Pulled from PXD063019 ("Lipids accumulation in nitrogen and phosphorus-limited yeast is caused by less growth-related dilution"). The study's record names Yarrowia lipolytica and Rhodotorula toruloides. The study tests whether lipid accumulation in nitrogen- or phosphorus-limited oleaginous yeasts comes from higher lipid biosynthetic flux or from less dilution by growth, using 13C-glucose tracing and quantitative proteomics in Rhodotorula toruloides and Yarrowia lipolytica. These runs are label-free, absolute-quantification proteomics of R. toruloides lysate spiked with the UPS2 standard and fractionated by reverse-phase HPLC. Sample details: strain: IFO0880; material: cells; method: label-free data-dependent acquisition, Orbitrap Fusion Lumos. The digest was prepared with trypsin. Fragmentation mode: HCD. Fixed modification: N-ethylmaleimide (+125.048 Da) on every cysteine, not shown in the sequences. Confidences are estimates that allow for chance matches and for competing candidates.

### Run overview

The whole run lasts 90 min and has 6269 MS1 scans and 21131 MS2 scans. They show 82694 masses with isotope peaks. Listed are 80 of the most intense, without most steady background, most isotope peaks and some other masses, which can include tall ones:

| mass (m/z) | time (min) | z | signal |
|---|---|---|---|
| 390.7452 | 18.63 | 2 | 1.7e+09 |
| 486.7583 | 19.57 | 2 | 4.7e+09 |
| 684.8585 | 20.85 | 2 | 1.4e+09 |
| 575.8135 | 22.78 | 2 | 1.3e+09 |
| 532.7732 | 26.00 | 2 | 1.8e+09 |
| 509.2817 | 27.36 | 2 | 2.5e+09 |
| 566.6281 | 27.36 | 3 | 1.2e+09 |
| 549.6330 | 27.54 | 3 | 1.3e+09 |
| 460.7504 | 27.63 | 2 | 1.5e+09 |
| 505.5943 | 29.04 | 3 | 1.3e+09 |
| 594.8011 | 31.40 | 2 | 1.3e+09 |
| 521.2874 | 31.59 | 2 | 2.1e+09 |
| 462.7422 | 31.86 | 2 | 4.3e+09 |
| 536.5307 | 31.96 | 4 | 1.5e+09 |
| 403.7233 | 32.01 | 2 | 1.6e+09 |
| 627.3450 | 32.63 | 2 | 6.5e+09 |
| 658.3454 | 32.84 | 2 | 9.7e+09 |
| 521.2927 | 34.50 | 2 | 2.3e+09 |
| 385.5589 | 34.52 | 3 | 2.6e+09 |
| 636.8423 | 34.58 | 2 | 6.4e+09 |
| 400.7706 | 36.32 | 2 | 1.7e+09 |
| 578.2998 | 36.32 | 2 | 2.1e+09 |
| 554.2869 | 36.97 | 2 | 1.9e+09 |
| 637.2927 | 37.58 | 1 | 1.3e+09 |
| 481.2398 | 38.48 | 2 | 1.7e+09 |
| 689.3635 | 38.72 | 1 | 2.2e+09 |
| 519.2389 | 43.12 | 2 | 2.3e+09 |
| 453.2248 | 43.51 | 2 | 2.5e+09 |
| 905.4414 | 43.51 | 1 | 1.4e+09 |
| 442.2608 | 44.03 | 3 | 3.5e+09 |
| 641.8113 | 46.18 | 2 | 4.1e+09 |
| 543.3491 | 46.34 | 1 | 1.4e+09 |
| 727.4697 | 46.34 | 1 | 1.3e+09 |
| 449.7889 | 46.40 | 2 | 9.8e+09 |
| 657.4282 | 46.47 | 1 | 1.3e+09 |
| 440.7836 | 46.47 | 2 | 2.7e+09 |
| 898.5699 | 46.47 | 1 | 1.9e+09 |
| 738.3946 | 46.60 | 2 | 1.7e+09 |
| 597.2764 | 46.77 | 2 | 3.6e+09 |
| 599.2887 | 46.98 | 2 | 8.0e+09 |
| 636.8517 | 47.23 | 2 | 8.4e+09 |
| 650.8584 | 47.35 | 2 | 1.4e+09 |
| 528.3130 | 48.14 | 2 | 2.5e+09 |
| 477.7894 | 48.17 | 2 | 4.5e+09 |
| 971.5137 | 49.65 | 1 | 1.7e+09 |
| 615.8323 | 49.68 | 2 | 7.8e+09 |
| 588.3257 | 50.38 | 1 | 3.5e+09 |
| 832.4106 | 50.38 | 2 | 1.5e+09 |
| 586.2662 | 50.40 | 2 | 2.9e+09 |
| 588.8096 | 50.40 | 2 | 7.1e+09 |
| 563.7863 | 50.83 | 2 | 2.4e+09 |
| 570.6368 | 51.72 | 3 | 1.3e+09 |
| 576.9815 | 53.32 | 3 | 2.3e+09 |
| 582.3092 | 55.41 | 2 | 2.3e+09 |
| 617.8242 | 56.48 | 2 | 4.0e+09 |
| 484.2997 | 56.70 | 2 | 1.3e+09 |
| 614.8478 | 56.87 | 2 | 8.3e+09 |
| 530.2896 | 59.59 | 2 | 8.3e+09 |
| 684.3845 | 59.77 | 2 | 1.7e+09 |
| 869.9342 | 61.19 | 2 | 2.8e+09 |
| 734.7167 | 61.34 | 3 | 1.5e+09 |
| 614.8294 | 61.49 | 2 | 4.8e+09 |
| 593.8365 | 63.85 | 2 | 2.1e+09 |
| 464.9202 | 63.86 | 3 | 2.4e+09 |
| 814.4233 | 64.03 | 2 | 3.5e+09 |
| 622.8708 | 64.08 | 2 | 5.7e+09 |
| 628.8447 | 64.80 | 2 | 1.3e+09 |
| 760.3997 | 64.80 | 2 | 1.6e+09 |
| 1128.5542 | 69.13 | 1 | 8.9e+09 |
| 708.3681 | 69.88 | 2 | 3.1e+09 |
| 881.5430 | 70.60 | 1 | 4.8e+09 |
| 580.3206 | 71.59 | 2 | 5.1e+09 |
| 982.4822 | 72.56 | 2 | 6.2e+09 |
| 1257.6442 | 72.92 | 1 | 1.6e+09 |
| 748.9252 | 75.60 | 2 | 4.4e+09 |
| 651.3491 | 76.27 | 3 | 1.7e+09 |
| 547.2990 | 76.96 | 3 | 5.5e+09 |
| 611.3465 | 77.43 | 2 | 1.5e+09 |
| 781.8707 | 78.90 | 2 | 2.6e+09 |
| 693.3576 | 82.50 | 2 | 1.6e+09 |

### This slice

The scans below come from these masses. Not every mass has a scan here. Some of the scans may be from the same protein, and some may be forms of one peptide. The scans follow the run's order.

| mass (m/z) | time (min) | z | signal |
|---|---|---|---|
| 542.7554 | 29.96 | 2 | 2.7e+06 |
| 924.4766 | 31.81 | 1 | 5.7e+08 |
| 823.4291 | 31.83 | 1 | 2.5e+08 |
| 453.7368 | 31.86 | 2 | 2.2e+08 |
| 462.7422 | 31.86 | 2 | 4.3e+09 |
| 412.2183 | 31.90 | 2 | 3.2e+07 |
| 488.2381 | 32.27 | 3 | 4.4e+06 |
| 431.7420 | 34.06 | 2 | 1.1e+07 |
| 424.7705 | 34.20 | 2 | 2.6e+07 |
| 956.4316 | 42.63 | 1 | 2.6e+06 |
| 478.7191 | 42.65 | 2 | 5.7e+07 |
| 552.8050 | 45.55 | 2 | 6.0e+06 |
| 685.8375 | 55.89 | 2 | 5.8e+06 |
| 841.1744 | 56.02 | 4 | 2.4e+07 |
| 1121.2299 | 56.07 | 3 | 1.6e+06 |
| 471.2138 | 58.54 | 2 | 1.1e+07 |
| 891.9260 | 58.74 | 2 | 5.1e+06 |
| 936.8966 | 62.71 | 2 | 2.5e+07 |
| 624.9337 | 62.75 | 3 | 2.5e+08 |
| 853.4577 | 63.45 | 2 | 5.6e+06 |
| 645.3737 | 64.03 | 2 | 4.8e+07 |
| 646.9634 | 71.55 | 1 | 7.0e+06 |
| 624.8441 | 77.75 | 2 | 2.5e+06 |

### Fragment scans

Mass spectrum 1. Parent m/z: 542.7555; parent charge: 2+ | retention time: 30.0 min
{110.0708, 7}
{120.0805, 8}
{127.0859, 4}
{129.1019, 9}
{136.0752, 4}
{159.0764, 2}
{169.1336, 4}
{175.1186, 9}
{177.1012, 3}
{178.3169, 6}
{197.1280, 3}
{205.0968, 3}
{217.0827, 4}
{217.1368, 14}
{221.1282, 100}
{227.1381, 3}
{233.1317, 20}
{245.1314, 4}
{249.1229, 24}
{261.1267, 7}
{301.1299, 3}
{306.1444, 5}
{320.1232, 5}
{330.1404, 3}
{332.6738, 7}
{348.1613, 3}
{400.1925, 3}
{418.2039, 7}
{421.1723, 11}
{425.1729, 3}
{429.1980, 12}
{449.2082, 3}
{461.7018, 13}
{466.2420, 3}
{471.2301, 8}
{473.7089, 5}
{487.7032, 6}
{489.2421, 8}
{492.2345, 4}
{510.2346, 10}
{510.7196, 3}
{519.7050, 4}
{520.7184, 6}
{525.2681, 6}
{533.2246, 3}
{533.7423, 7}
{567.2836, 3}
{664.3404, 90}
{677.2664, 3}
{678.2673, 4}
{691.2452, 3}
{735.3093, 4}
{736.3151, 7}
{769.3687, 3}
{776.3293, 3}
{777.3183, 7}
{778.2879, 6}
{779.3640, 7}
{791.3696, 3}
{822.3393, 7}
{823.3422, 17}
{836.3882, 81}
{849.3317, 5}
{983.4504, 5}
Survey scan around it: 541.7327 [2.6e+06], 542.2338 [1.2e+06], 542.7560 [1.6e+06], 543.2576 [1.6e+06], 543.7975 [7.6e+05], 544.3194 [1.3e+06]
Proposed peptide: TFGDPTYQR (99%)
Source protein: Glutamate carboxypeptidase II (AAT19DRAFT_11171, A0A2S9ZXE8)
Annotation:
221.13: a2
664.34: y5
836.39: y7
249.12: b2
421.17: b4
175.12: y1
120.08: imm F
332.67: y5++
779.36: y6
320.12: internal FGD
983.45: y8
306.14: b3
136.08: imm Y
492.23: y8++
466.24: y3
449.21: y3-NH3
567.28: y4
177.10: internal FG-CO
205.10: internal FG

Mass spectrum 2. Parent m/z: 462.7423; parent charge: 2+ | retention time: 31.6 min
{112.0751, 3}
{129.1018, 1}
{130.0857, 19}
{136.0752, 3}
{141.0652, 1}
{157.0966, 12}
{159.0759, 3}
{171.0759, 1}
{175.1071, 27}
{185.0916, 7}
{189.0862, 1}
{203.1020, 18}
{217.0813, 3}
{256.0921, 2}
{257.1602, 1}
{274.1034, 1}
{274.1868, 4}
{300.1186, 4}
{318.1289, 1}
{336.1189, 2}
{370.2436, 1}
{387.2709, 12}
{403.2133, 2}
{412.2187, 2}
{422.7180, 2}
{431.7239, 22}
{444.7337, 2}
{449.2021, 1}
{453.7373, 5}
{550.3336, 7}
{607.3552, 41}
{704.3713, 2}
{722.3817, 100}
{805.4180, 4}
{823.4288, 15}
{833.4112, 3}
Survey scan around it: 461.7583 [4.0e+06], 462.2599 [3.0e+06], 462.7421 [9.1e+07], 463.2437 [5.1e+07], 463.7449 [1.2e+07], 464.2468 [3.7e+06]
Proposed peptide: TTDGYLVR (99%)
Source protein: Small ribosomal subunit protein eS1 (RPS1, A0A2T0A0D2)
Annotation:
722.38: y6
607.36: y5
175.11: a2
203.10: b2
823.43: y7
387.27: y3
185.09: b2-H2O
550.33: y4
453.74: precursor-H2O++
274.19: y2
805.42: y7-H2O
300.12: b3-H2O
136.08: imm Y
217.08: internal TD
256.09: internal TDG-H2O
336.12: internal DGY
704.37: y6-H2O
412.22: y7++
403.21: y7-H2O++
318.13: b3
257.16: y2-NH3
449.20: internal DGYL
274.10: internal TDG
370.24: y3-NH3
189.09: internal TD-CO

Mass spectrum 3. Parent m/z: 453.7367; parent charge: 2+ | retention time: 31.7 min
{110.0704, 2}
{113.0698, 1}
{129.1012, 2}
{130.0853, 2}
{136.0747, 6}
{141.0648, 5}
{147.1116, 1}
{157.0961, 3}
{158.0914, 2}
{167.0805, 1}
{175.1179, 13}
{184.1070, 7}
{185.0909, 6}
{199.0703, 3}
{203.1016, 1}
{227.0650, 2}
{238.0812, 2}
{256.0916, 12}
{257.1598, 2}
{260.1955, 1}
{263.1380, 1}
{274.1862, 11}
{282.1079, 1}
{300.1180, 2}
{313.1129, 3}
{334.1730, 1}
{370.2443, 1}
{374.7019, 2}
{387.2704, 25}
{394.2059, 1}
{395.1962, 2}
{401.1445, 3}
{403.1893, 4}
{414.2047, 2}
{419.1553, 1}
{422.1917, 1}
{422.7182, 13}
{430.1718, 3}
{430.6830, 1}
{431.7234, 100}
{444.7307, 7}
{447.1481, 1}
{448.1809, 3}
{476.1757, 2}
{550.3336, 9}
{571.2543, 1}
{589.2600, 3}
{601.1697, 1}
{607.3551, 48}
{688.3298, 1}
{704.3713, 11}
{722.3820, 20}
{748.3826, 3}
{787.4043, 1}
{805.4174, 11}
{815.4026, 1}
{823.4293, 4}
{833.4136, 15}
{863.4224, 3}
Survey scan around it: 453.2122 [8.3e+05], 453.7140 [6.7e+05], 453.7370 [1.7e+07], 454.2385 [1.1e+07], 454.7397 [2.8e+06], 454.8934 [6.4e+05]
Proposed peptide: T[Dehydrated]TDGYLVR (45%) or TT[Dehydrated]DGYLVR (45%)
Source protein: Small ribosomal subunit protein eS1 (RPS1, A0A2T0A0D2)
Annotation under the best match:
607.36: y5
387.27: y3
722.38: y6
175.12: y1
704.37: y6-H2O
805.42: y7-H2O
274.19: y2
550.33: y4
444.73: precursor-H2O++
185.09: b2
136.07: imm Y
823.43: y7
157.10: a2
257.16: y2-NH3
158.09: y1-NH3
300.12: b3
370.24: y3-NH3
282.11: b3-H2O
167.08: b2-H2O
334.17: internal GYL

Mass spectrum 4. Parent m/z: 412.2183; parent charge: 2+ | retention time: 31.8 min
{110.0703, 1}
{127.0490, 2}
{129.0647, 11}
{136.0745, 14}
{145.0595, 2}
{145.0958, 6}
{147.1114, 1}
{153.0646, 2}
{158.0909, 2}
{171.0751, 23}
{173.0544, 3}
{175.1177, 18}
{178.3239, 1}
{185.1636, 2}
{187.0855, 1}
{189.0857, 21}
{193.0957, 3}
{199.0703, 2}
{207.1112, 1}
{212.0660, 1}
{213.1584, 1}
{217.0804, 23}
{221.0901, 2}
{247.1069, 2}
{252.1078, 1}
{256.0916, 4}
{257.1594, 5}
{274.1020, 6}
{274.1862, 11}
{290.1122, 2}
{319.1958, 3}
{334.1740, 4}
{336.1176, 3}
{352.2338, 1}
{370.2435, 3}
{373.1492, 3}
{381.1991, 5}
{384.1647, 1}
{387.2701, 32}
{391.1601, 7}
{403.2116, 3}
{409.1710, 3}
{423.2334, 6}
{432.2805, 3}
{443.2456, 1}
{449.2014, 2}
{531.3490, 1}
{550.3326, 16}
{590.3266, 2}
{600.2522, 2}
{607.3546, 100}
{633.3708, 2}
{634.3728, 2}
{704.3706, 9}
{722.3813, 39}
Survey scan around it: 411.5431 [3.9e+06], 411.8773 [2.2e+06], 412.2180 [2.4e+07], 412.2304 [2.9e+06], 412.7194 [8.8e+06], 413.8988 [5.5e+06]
Compared with scan 2, this peptide measures about 101.05 Da lighter. Shared peaks include that scan's y2, y3, y4, y5 and y6. Moved by the same mass: scan 2's b3 to 217.08 (b2 here).
Proposed peptide: TDGYLVR (99%)
Source protein: Small ribosomal subunit protein eS1 (RPS1, A0A2T0A0D2)
Annotation:
607.35: y5
722.38: y6
387.27: y3
217.08: b2
189.09: a2
175.12: y1
550.33: y4
136.07: imm Y
274.19: y2
704.37: y6-H2O
274.10: b3
257.16: y2-NH3
334.17: internal GYL
256.09: b3-H2O
193.10: internal GY-CO
173.05: internal DG
370.24: y3-NH3
403.21: precursor-H2O++
336.12: internal DGY
185.16: internal LV-CO
221.09: internal GY
145.06: internal DG-CO
199.07: b2-H2O
590.33: y5-NH3
449.20: internal DGYL
158.09: y1-NH3
213.16: internal LV

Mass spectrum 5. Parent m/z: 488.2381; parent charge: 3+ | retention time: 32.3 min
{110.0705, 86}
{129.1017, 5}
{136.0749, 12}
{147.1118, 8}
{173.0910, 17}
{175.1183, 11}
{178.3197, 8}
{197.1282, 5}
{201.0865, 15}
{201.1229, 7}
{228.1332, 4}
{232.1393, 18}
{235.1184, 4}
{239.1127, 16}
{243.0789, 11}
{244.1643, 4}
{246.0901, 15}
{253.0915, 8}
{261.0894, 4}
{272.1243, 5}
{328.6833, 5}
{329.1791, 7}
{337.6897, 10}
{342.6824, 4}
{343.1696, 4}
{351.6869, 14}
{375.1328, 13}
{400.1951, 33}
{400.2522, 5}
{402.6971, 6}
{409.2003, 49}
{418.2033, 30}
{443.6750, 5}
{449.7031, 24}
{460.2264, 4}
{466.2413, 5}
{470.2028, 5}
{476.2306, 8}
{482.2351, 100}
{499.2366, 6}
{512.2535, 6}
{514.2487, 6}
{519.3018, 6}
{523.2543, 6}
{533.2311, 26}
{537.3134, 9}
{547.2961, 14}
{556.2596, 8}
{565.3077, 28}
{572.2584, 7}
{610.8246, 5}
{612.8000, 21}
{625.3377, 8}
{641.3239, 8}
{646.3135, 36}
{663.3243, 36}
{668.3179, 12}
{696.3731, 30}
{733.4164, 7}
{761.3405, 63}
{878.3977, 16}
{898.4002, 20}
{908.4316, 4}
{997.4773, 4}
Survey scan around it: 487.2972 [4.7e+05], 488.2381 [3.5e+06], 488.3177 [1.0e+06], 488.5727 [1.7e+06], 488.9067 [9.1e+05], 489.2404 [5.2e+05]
Proposed peptide: HTLNVHDLDGEGR (99%)
Source protein: Proteophosphoglycan 5 (AAT19DRAFT_15959, A0A2T0A5K0)
Annotation:
482.24: precursor-H2O+++
110.07: imm H
761.34: y7
409.20: b7++
663.32: y12++
646.31: y6
400.20: y4-H2O
418.20: y4
565.31: b5
533.23: y5
449.70: y8++
612.80: y11++
898.40: y8
232.14: y2
239.11: b2
351.69: b6++
547.30: b5-H2O
175.12: y1
537.31: a5
253.09: internal HD
556.26: y10++
329.18: internal TLN
514.25: b9-H2O++
523.25: b9++
499.24: y9++
466.24: b4
343.17: y3-H2O
342.68: b6-H2O++
228.13: internal LN

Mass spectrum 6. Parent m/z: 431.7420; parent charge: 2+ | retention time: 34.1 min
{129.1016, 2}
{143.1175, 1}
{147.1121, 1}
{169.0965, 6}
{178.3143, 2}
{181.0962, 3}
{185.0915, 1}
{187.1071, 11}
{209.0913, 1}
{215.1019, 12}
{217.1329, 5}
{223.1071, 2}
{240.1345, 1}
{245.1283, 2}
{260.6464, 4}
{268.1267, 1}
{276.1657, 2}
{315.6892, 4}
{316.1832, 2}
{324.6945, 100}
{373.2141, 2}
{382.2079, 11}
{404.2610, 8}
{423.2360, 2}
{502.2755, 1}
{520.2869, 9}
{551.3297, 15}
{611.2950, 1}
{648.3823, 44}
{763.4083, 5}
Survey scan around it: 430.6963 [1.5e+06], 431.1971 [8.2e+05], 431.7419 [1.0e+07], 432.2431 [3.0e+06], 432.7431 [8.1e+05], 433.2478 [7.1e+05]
Proposed peptide: VDPFTRK (99%)
Source protein: Small ribosomal subunit protein eS1 (RPS1, A0A2T0A0D2)
Annotation:
324.69: y5++
648.38: y5
551.33: y4
215.10: b2
187.11: a2
382.21: y6++
404.26: y3
763.41: y6
217.13: internal PF-CO
315.69: y5-H2O++
129.10: y1-H2O
245.13: internal PF
316.18: y5-NH3++
276.17: y4++
147.11: y1
502.28: internal PFTR

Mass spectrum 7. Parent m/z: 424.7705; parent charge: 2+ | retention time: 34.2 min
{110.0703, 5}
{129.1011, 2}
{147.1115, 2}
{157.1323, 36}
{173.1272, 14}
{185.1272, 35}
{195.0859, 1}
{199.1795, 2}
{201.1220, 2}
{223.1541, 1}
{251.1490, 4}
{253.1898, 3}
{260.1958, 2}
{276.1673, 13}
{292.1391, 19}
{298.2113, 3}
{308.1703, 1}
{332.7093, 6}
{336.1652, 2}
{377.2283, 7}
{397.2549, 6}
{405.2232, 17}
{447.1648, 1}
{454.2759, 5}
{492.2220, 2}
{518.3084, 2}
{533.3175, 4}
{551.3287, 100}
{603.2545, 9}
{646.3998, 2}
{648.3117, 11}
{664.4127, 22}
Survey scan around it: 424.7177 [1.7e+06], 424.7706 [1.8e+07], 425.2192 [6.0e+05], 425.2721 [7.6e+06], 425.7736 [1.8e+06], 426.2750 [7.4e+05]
Proposed peptide: ALIPGHIK (99%)
Source protein: Glutamate carboxypeptidase II (AAT19DRAFT_11171, A0A2S9ZXE8)
Annotation:
551.33: y5
157.13: a2
185.13: b2
664.41: y6
292.14: internal PGH
405.22: internal IPGH
276.17: y5++
397.25: y3
332.71: y6++
110.07: imm H
454.28: y4
251.15: internal HI
298.21: b3
260.20: y2
147.11: y1
129.10: y1-H2O
223.15: internal HI-CO
308.17: internal GHI
195.09: internal GH

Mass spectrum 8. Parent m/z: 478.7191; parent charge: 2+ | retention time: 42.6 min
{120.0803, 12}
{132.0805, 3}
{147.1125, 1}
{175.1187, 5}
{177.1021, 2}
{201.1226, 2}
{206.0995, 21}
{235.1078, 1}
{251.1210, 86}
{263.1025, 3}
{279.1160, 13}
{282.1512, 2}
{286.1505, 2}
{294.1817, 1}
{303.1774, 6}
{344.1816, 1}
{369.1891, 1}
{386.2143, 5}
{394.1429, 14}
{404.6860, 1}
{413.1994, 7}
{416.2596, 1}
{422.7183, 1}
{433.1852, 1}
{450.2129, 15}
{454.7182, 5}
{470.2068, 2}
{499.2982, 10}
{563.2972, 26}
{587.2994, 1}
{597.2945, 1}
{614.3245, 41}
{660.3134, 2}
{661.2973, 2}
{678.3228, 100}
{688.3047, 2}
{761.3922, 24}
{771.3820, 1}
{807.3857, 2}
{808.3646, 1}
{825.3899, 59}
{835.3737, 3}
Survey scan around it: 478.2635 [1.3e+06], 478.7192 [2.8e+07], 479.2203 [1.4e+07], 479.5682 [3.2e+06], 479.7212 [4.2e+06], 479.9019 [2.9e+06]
Proposed peptide: MFDIM[Oxidation]QR (99%)
Source protein: Small ribosomal subunit protein eS1 (RPS1, A0A2T0A0D2)
Annotation:
678.32: y5
251.12: a2
825.39: y6
614.32: y5-CH4SO
563.30: y4
761.39: y6-CH4SO
450.21: y3
394.14: b3
279.12: b2
120.08: imm F
499.30: y4-CH4SO
413.20: y6++
303.18: y2
175.12: y1
386.21: y3-CH4SO
263.10: internal FD
661.30: y5-NH3
286.15: y2-NH3
660.31: y5-H2O
470.21: precursor-NH3++
282.15: y4++
807.39: y6-H2O
235.11: internal FD-CO
808.36: y6-NH3
404.69: y6-NH3++
433.19: y3-NH3

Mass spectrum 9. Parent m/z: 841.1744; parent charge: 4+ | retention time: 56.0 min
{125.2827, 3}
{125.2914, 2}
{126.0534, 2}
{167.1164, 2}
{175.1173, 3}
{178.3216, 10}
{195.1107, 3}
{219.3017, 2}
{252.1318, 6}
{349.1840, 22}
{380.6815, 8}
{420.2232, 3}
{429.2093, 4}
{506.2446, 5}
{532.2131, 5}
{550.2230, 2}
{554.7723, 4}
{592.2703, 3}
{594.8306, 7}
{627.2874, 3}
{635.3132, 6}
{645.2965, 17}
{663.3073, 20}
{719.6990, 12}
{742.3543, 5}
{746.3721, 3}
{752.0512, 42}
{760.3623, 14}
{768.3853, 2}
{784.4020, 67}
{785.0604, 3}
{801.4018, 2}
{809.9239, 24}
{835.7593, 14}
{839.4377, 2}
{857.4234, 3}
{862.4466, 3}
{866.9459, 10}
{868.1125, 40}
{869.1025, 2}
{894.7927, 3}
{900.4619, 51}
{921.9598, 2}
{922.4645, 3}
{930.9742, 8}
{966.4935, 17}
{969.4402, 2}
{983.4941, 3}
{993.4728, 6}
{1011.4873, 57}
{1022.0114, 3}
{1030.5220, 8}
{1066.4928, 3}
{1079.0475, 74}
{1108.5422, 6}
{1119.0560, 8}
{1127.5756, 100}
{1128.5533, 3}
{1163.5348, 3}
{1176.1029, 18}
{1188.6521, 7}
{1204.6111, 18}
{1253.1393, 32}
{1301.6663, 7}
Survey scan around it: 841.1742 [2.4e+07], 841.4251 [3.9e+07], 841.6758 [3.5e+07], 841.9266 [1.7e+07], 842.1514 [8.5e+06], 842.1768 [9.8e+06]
Proposed peptide: LGSGGGYAPPPGPPPQAQNPFADQVEHAPPVRR (99%)
Source protein: Uncharacterized protein (AAT19DRAFT_15778, A0A2T0A4U0)
Annotation:
1127.58: y20++
1079.05: y19++
784.40: y21+++
1011.49: b12
900.46: y25+++
752.05: y20+++
868.11: y24+++
1253.14: y23++
809.92: y14++
349.18: internal PPPG
663.31: b8
1176.10: y21++
1204.61: y22++
645.30: b8-H2O
966.49: y17++
760.36: b9
835.76: y23+++
719.70: y19+++
866.95: y15++
930.97: y16++
1119.06: y20-NH3++
1030.52: y18++
1301.67: y24++
1188.65: y10
594.83: y10++
635.31: a8
252.13: internal PPG
993.47: b12-H2O
1108.54: b13
742.35: b9-H2O
429.21: b6
195.11: internal PP
922.46: y16-NH3++
1022.01: y18-NH3++
983.49: a12
175.12: y1
420.22: internal PPPQ
592.27: b7
167.12: internal PP-CO

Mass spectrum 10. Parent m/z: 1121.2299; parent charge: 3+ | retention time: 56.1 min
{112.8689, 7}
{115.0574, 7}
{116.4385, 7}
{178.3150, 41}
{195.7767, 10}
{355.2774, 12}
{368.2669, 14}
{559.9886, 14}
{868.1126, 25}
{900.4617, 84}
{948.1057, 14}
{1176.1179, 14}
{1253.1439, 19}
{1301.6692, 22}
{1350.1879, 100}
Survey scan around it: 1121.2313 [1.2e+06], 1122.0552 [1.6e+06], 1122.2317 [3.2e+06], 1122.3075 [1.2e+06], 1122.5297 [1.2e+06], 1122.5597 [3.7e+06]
Same neutral mass as scan 9, at another charge and at about the same time. Shared peaks include scan 9's y21++, y23++ and y24++.
Proposed peptide: LGSGGGYAPPPGPPPQAQNPFADQVEHAPPVRR (60%)
Source protein: Uncharacterized protein (AAT19DRAFT_15778, A0A2T0A4U0), if the peptide is right
Annotation:
1350.19: y25++
1301.67: y24++
1253.14: y23++
1176.12: y21++

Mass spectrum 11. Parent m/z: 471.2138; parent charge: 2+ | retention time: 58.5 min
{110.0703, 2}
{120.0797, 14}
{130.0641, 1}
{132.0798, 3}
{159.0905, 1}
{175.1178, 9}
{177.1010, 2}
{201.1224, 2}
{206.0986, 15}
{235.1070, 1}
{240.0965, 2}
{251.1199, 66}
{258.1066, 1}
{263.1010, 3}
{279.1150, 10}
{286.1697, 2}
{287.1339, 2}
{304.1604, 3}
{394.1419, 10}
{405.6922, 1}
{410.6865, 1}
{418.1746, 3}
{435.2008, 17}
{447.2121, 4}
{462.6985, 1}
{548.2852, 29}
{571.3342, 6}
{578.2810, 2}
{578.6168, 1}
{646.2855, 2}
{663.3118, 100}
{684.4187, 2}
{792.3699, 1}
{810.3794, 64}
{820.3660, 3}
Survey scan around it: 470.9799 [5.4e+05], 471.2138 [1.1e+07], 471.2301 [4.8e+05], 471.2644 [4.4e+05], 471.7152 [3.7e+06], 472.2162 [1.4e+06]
Against scan 8, the neutral mass is about 15.01 Da lighter. Recurring here: that scan's b2, b3 and y1. Moved by the same mass, divided by the ion's charge: scan 8's y3 to 435.20, y4 to 548.29, y5 to 663.31, y6 to 810.38, y6++ to 405.69.
Proposed peptide: MFDIMQ[Deamidated]R (99%)
Source protein: Small ribosomal subunit protein eS1 (RPS1, A0A2T0A0D2)
Annotation:
663.31: y5
251.12: a2
810.38: y6
548.29: y4
435.20: y3
120.08: imm F
279.12: b2
394.14: b3
175.12: y1
418.17: y3-NH3
263.10: internal FD
304.16: y2
646.29: y5-NH3
287.13: y2-NH3
405.69: y6++
462.70: precursor-NH3++
235.11: internal FD-CO
792.37: y6-H2O

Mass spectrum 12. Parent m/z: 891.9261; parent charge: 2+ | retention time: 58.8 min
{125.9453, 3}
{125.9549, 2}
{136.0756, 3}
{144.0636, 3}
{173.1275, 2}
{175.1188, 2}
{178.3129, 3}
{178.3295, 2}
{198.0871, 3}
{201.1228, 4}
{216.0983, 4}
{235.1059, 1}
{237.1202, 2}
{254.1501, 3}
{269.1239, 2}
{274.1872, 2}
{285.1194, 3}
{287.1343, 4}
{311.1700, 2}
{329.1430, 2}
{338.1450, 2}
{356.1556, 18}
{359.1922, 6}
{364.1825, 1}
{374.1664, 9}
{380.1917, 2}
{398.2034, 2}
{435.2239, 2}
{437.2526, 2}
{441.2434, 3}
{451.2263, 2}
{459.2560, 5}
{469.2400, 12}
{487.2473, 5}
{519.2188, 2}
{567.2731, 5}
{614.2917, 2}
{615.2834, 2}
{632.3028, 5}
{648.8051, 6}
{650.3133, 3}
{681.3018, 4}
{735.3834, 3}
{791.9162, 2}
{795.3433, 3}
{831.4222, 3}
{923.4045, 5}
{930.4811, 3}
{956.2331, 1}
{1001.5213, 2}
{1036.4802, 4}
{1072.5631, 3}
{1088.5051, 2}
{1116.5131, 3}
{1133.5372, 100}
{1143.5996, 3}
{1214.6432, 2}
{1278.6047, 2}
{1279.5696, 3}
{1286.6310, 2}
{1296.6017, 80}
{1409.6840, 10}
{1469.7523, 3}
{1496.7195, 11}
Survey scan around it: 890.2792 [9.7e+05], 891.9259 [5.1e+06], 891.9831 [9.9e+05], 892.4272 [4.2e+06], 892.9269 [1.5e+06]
Proposed peptide: not identified

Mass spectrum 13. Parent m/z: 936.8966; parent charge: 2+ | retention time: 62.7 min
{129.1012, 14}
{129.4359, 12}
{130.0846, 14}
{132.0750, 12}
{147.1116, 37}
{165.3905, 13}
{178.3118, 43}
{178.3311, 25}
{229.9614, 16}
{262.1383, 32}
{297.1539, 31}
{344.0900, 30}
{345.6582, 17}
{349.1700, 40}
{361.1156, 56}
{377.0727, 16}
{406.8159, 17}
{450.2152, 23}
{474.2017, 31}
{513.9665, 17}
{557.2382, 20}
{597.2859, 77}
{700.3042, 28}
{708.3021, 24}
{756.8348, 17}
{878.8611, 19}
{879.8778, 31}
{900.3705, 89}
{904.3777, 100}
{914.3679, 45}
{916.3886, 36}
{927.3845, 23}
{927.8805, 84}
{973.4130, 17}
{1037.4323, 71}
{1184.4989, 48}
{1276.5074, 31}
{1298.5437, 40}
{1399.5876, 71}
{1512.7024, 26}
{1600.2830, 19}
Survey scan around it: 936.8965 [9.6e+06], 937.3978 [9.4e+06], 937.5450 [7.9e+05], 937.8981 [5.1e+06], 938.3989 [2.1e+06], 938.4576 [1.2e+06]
Proposed peptide: NCLTNFH[Oxidation]GMDFTSDK isolated at M+2 (95%)
Source protein: Small ribosomal subunit protein eS1 (RPS1, A0A2T0A0D2)
Annotation:
900.37: y8
927.88: precursor-NH3++ M+1
597.29: y5
349.17: y3
147.11: y1
262.14: y2
708.30: y12++
450.22: y4
927.38: precursor-NH3++
557.24: b4
878.86: y14++
129.10: y1-H2O
130.08: y1-NH3

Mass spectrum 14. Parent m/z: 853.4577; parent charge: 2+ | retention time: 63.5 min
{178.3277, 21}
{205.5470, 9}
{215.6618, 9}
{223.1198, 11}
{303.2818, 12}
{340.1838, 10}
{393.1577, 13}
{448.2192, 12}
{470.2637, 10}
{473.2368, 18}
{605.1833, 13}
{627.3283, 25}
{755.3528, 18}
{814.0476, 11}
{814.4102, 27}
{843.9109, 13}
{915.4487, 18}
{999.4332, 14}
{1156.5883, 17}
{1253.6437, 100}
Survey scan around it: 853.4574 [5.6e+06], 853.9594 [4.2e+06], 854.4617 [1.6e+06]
Proposed peptide: EPLLPLQTPSSSSPPR (90%)
Source protein: Glutamate carboxypeptidase II (AAT19DRAFT_11171, A0A2S9ZXE8)
Annotation:
1253.64: y12
814.41: y8
627.33: y12++
915.45: y9
1156.59: y11
340.18: b3

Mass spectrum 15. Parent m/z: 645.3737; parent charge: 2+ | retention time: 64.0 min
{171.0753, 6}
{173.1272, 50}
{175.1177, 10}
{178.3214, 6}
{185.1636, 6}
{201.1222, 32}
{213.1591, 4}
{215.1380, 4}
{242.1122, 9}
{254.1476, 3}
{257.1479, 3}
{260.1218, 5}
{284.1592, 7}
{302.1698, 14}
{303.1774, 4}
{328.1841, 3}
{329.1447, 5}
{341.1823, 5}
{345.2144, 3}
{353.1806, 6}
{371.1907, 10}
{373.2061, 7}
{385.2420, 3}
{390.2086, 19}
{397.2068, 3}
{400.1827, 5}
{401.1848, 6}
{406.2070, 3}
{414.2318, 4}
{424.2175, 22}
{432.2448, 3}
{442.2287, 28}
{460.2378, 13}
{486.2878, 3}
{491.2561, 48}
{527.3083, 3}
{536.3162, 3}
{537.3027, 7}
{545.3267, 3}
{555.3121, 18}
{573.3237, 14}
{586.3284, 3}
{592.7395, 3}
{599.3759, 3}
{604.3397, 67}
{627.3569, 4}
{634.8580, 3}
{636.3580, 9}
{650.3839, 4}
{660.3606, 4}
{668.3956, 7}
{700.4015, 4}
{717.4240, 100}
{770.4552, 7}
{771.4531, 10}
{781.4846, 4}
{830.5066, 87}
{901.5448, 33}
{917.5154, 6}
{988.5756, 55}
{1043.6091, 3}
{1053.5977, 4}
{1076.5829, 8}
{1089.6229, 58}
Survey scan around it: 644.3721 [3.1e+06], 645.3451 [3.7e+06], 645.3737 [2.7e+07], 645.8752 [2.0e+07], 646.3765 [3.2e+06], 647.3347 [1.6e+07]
Proposed peptide: SLTSAILLTSQR (99%)
Source protein: Glutamate carboxypeptidase II (AAT19DRAFT_11171, A0A2S9ZXE8)
Annotation:
717.42: y6
830.51: y7
604.34: y5
1089.62: y10
988.58: y9
173.13: a2
491.26: y4
901.54: y8
201.12: b2
442.23: b5-H2O
390.21: y3
555.31: b6-H2O
573.32: b6
302.17: b3
460.24: b5
175.12: y1
371.19: b4-H2O
242.11: internal TSA-H2O
668.40: b7-H2O
284.16: b3-H2O
373.21: internal LTSA
260.12: internal TSA
303.18: y2
215.14: internal LT
781.48: b8-H2O
700.40: y6-NH3
432.24: a5
545.33: a6
586.33: y5-H2O
385.24: internal SAIL

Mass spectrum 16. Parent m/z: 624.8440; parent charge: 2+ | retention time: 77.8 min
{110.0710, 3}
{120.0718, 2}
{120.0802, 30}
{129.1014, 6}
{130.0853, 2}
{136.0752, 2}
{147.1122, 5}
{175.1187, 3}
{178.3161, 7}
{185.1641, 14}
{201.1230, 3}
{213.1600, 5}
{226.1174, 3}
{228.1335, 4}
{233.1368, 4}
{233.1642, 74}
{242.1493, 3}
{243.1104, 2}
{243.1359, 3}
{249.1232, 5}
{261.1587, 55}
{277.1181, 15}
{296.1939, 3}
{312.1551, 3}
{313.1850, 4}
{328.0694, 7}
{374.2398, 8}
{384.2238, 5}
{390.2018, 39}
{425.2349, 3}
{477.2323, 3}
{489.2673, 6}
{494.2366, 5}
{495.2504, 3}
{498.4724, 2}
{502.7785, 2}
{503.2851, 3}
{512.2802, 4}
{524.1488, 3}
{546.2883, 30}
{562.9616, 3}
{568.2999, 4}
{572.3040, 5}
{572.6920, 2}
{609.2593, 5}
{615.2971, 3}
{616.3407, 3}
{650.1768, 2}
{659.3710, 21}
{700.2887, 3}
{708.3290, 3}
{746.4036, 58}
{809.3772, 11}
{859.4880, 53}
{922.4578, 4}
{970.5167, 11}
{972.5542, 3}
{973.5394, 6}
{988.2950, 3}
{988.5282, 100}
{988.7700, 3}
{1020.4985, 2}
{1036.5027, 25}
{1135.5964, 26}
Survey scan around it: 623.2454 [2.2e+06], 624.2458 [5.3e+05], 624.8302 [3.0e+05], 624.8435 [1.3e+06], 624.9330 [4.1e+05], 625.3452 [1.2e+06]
Proposed peptide: IFELSLGDLNK (99%)
Source protein: Small ribosomal subunit protein eS1 (RPS1, A0A2T0A0D2)
Annotation:
988.53: b9
233.16: a2
746.40: y7
261.16: b2
859.49: y8
390.20: b3
546.29: y5
120.08: imm F
1135.60: y10
659.37: y6
277.12: internal FE
970.52: b9-H2O
374.24: y3
129.10: y1-H2O
489.27: y4
249.12: internal FE-CO
147.11: y1
572.30: b5-H2O
568.30: y10++
228.13: internal LN
477.23: internal FELS
201.12: internal LS
503.29: b4
130.09: y1-NH3

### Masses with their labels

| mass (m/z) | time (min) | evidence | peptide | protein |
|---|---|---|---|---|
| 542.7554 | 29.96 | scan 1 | TFGDPTYQR | Glutamate carboxypeptidase II (A0A2S9ZXE8) |
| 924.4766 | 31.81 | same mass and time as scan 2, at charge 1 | TTDGYLVR | RPS1 |
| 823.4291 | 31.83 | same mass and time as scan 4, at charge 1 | TDGYLVR | RPS1 |
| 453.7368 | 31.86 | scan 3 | T[Dehydrated]TDGYLVR (site uncertain) | RPS1 |
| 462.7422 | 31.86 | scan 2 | TTDGYLVR | RPS1 |
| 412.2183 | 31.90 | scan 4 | TDGYLVR | RPS1 |
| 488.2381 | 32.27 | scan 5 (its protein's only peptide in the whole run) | HTLNVHDLDGEGR | Proteophosphoglycan 5 (A0A2T0A5K0) (rests on one peptide) |
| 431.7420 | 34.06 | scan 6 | VDPFTRK | RPS1 |
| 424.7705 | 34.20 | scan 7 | ALIPGHIK | Glutamate carboxypeptidase II (A0A2S9ZXE8) |
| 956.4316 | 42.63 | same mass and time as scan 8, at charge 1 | MFDIM[Oxidation]QR | RPS1 |
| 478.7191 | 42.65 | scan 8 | MFDIM[Oxidation]QR | RPS1 |
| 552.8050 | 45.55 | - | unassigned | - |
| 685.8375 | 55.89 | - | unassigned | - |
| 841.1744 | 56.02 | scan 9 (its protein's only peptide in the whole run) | LGSGGGYAPPPGPPPQAQNPFADQVEHAPPVRR | Uncharacterized protein (A0A2T0A4U0) (rests on one peptide) |
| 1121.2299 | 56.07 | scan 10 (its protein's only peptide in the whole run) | LGSGGGYAPPPGPPPQAQNPFADQVEHAPPVRR (uncertain) | Uncharacterized protein (A0A2T0A4U0), if the peptide is right (rests on one peptide) |
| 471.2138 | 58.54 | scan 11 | MFDIMQ[Deamidated]R | RPS1 |
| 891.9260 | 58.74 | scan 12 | unassigned | - |
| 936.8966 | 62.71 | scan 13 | NCLTNFH[Oxidation]GMDFTSDK isolated at M+2 | RPS1 |
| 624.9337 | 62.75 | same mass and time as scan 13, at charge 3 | NCLTNFH[Oxidation]GMDFTSDK isolated at M+2 | RPS1 |
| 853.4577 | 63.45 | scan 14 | EPLLPLQTPSSSSPPR | Glutamate carboxypeptidase II (A0A2S9ZXE8) |
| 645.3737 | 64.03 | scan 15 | SLTSAILLTSQR | Glutamate carboxypeptidase II (A0A2S9ZXE8) |
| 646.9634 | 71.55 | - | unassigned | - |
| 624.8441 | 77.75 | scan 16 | IFELSLGDLNK | RPS1 |

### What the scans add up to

- Scans 1, 7, 14 and 15: 4 peptides of Glutamate carboxypeptidase II (AAT19DRAFT_11171, A0A2S9ZXE8). These scans cover residues 15-30, 497-504, 699-707 and 762-773 of its 882 residues.
- Scans 2, 3, 4, 6, 8, 11, 13 and 16: 6 peptides of Small ribosomal subunit protein eS1 (RPS1, A0A2T0A0D2). These scans cover residues 21-27, 65-75, 95-109, 129-136 and 168-174 of its 257 residues.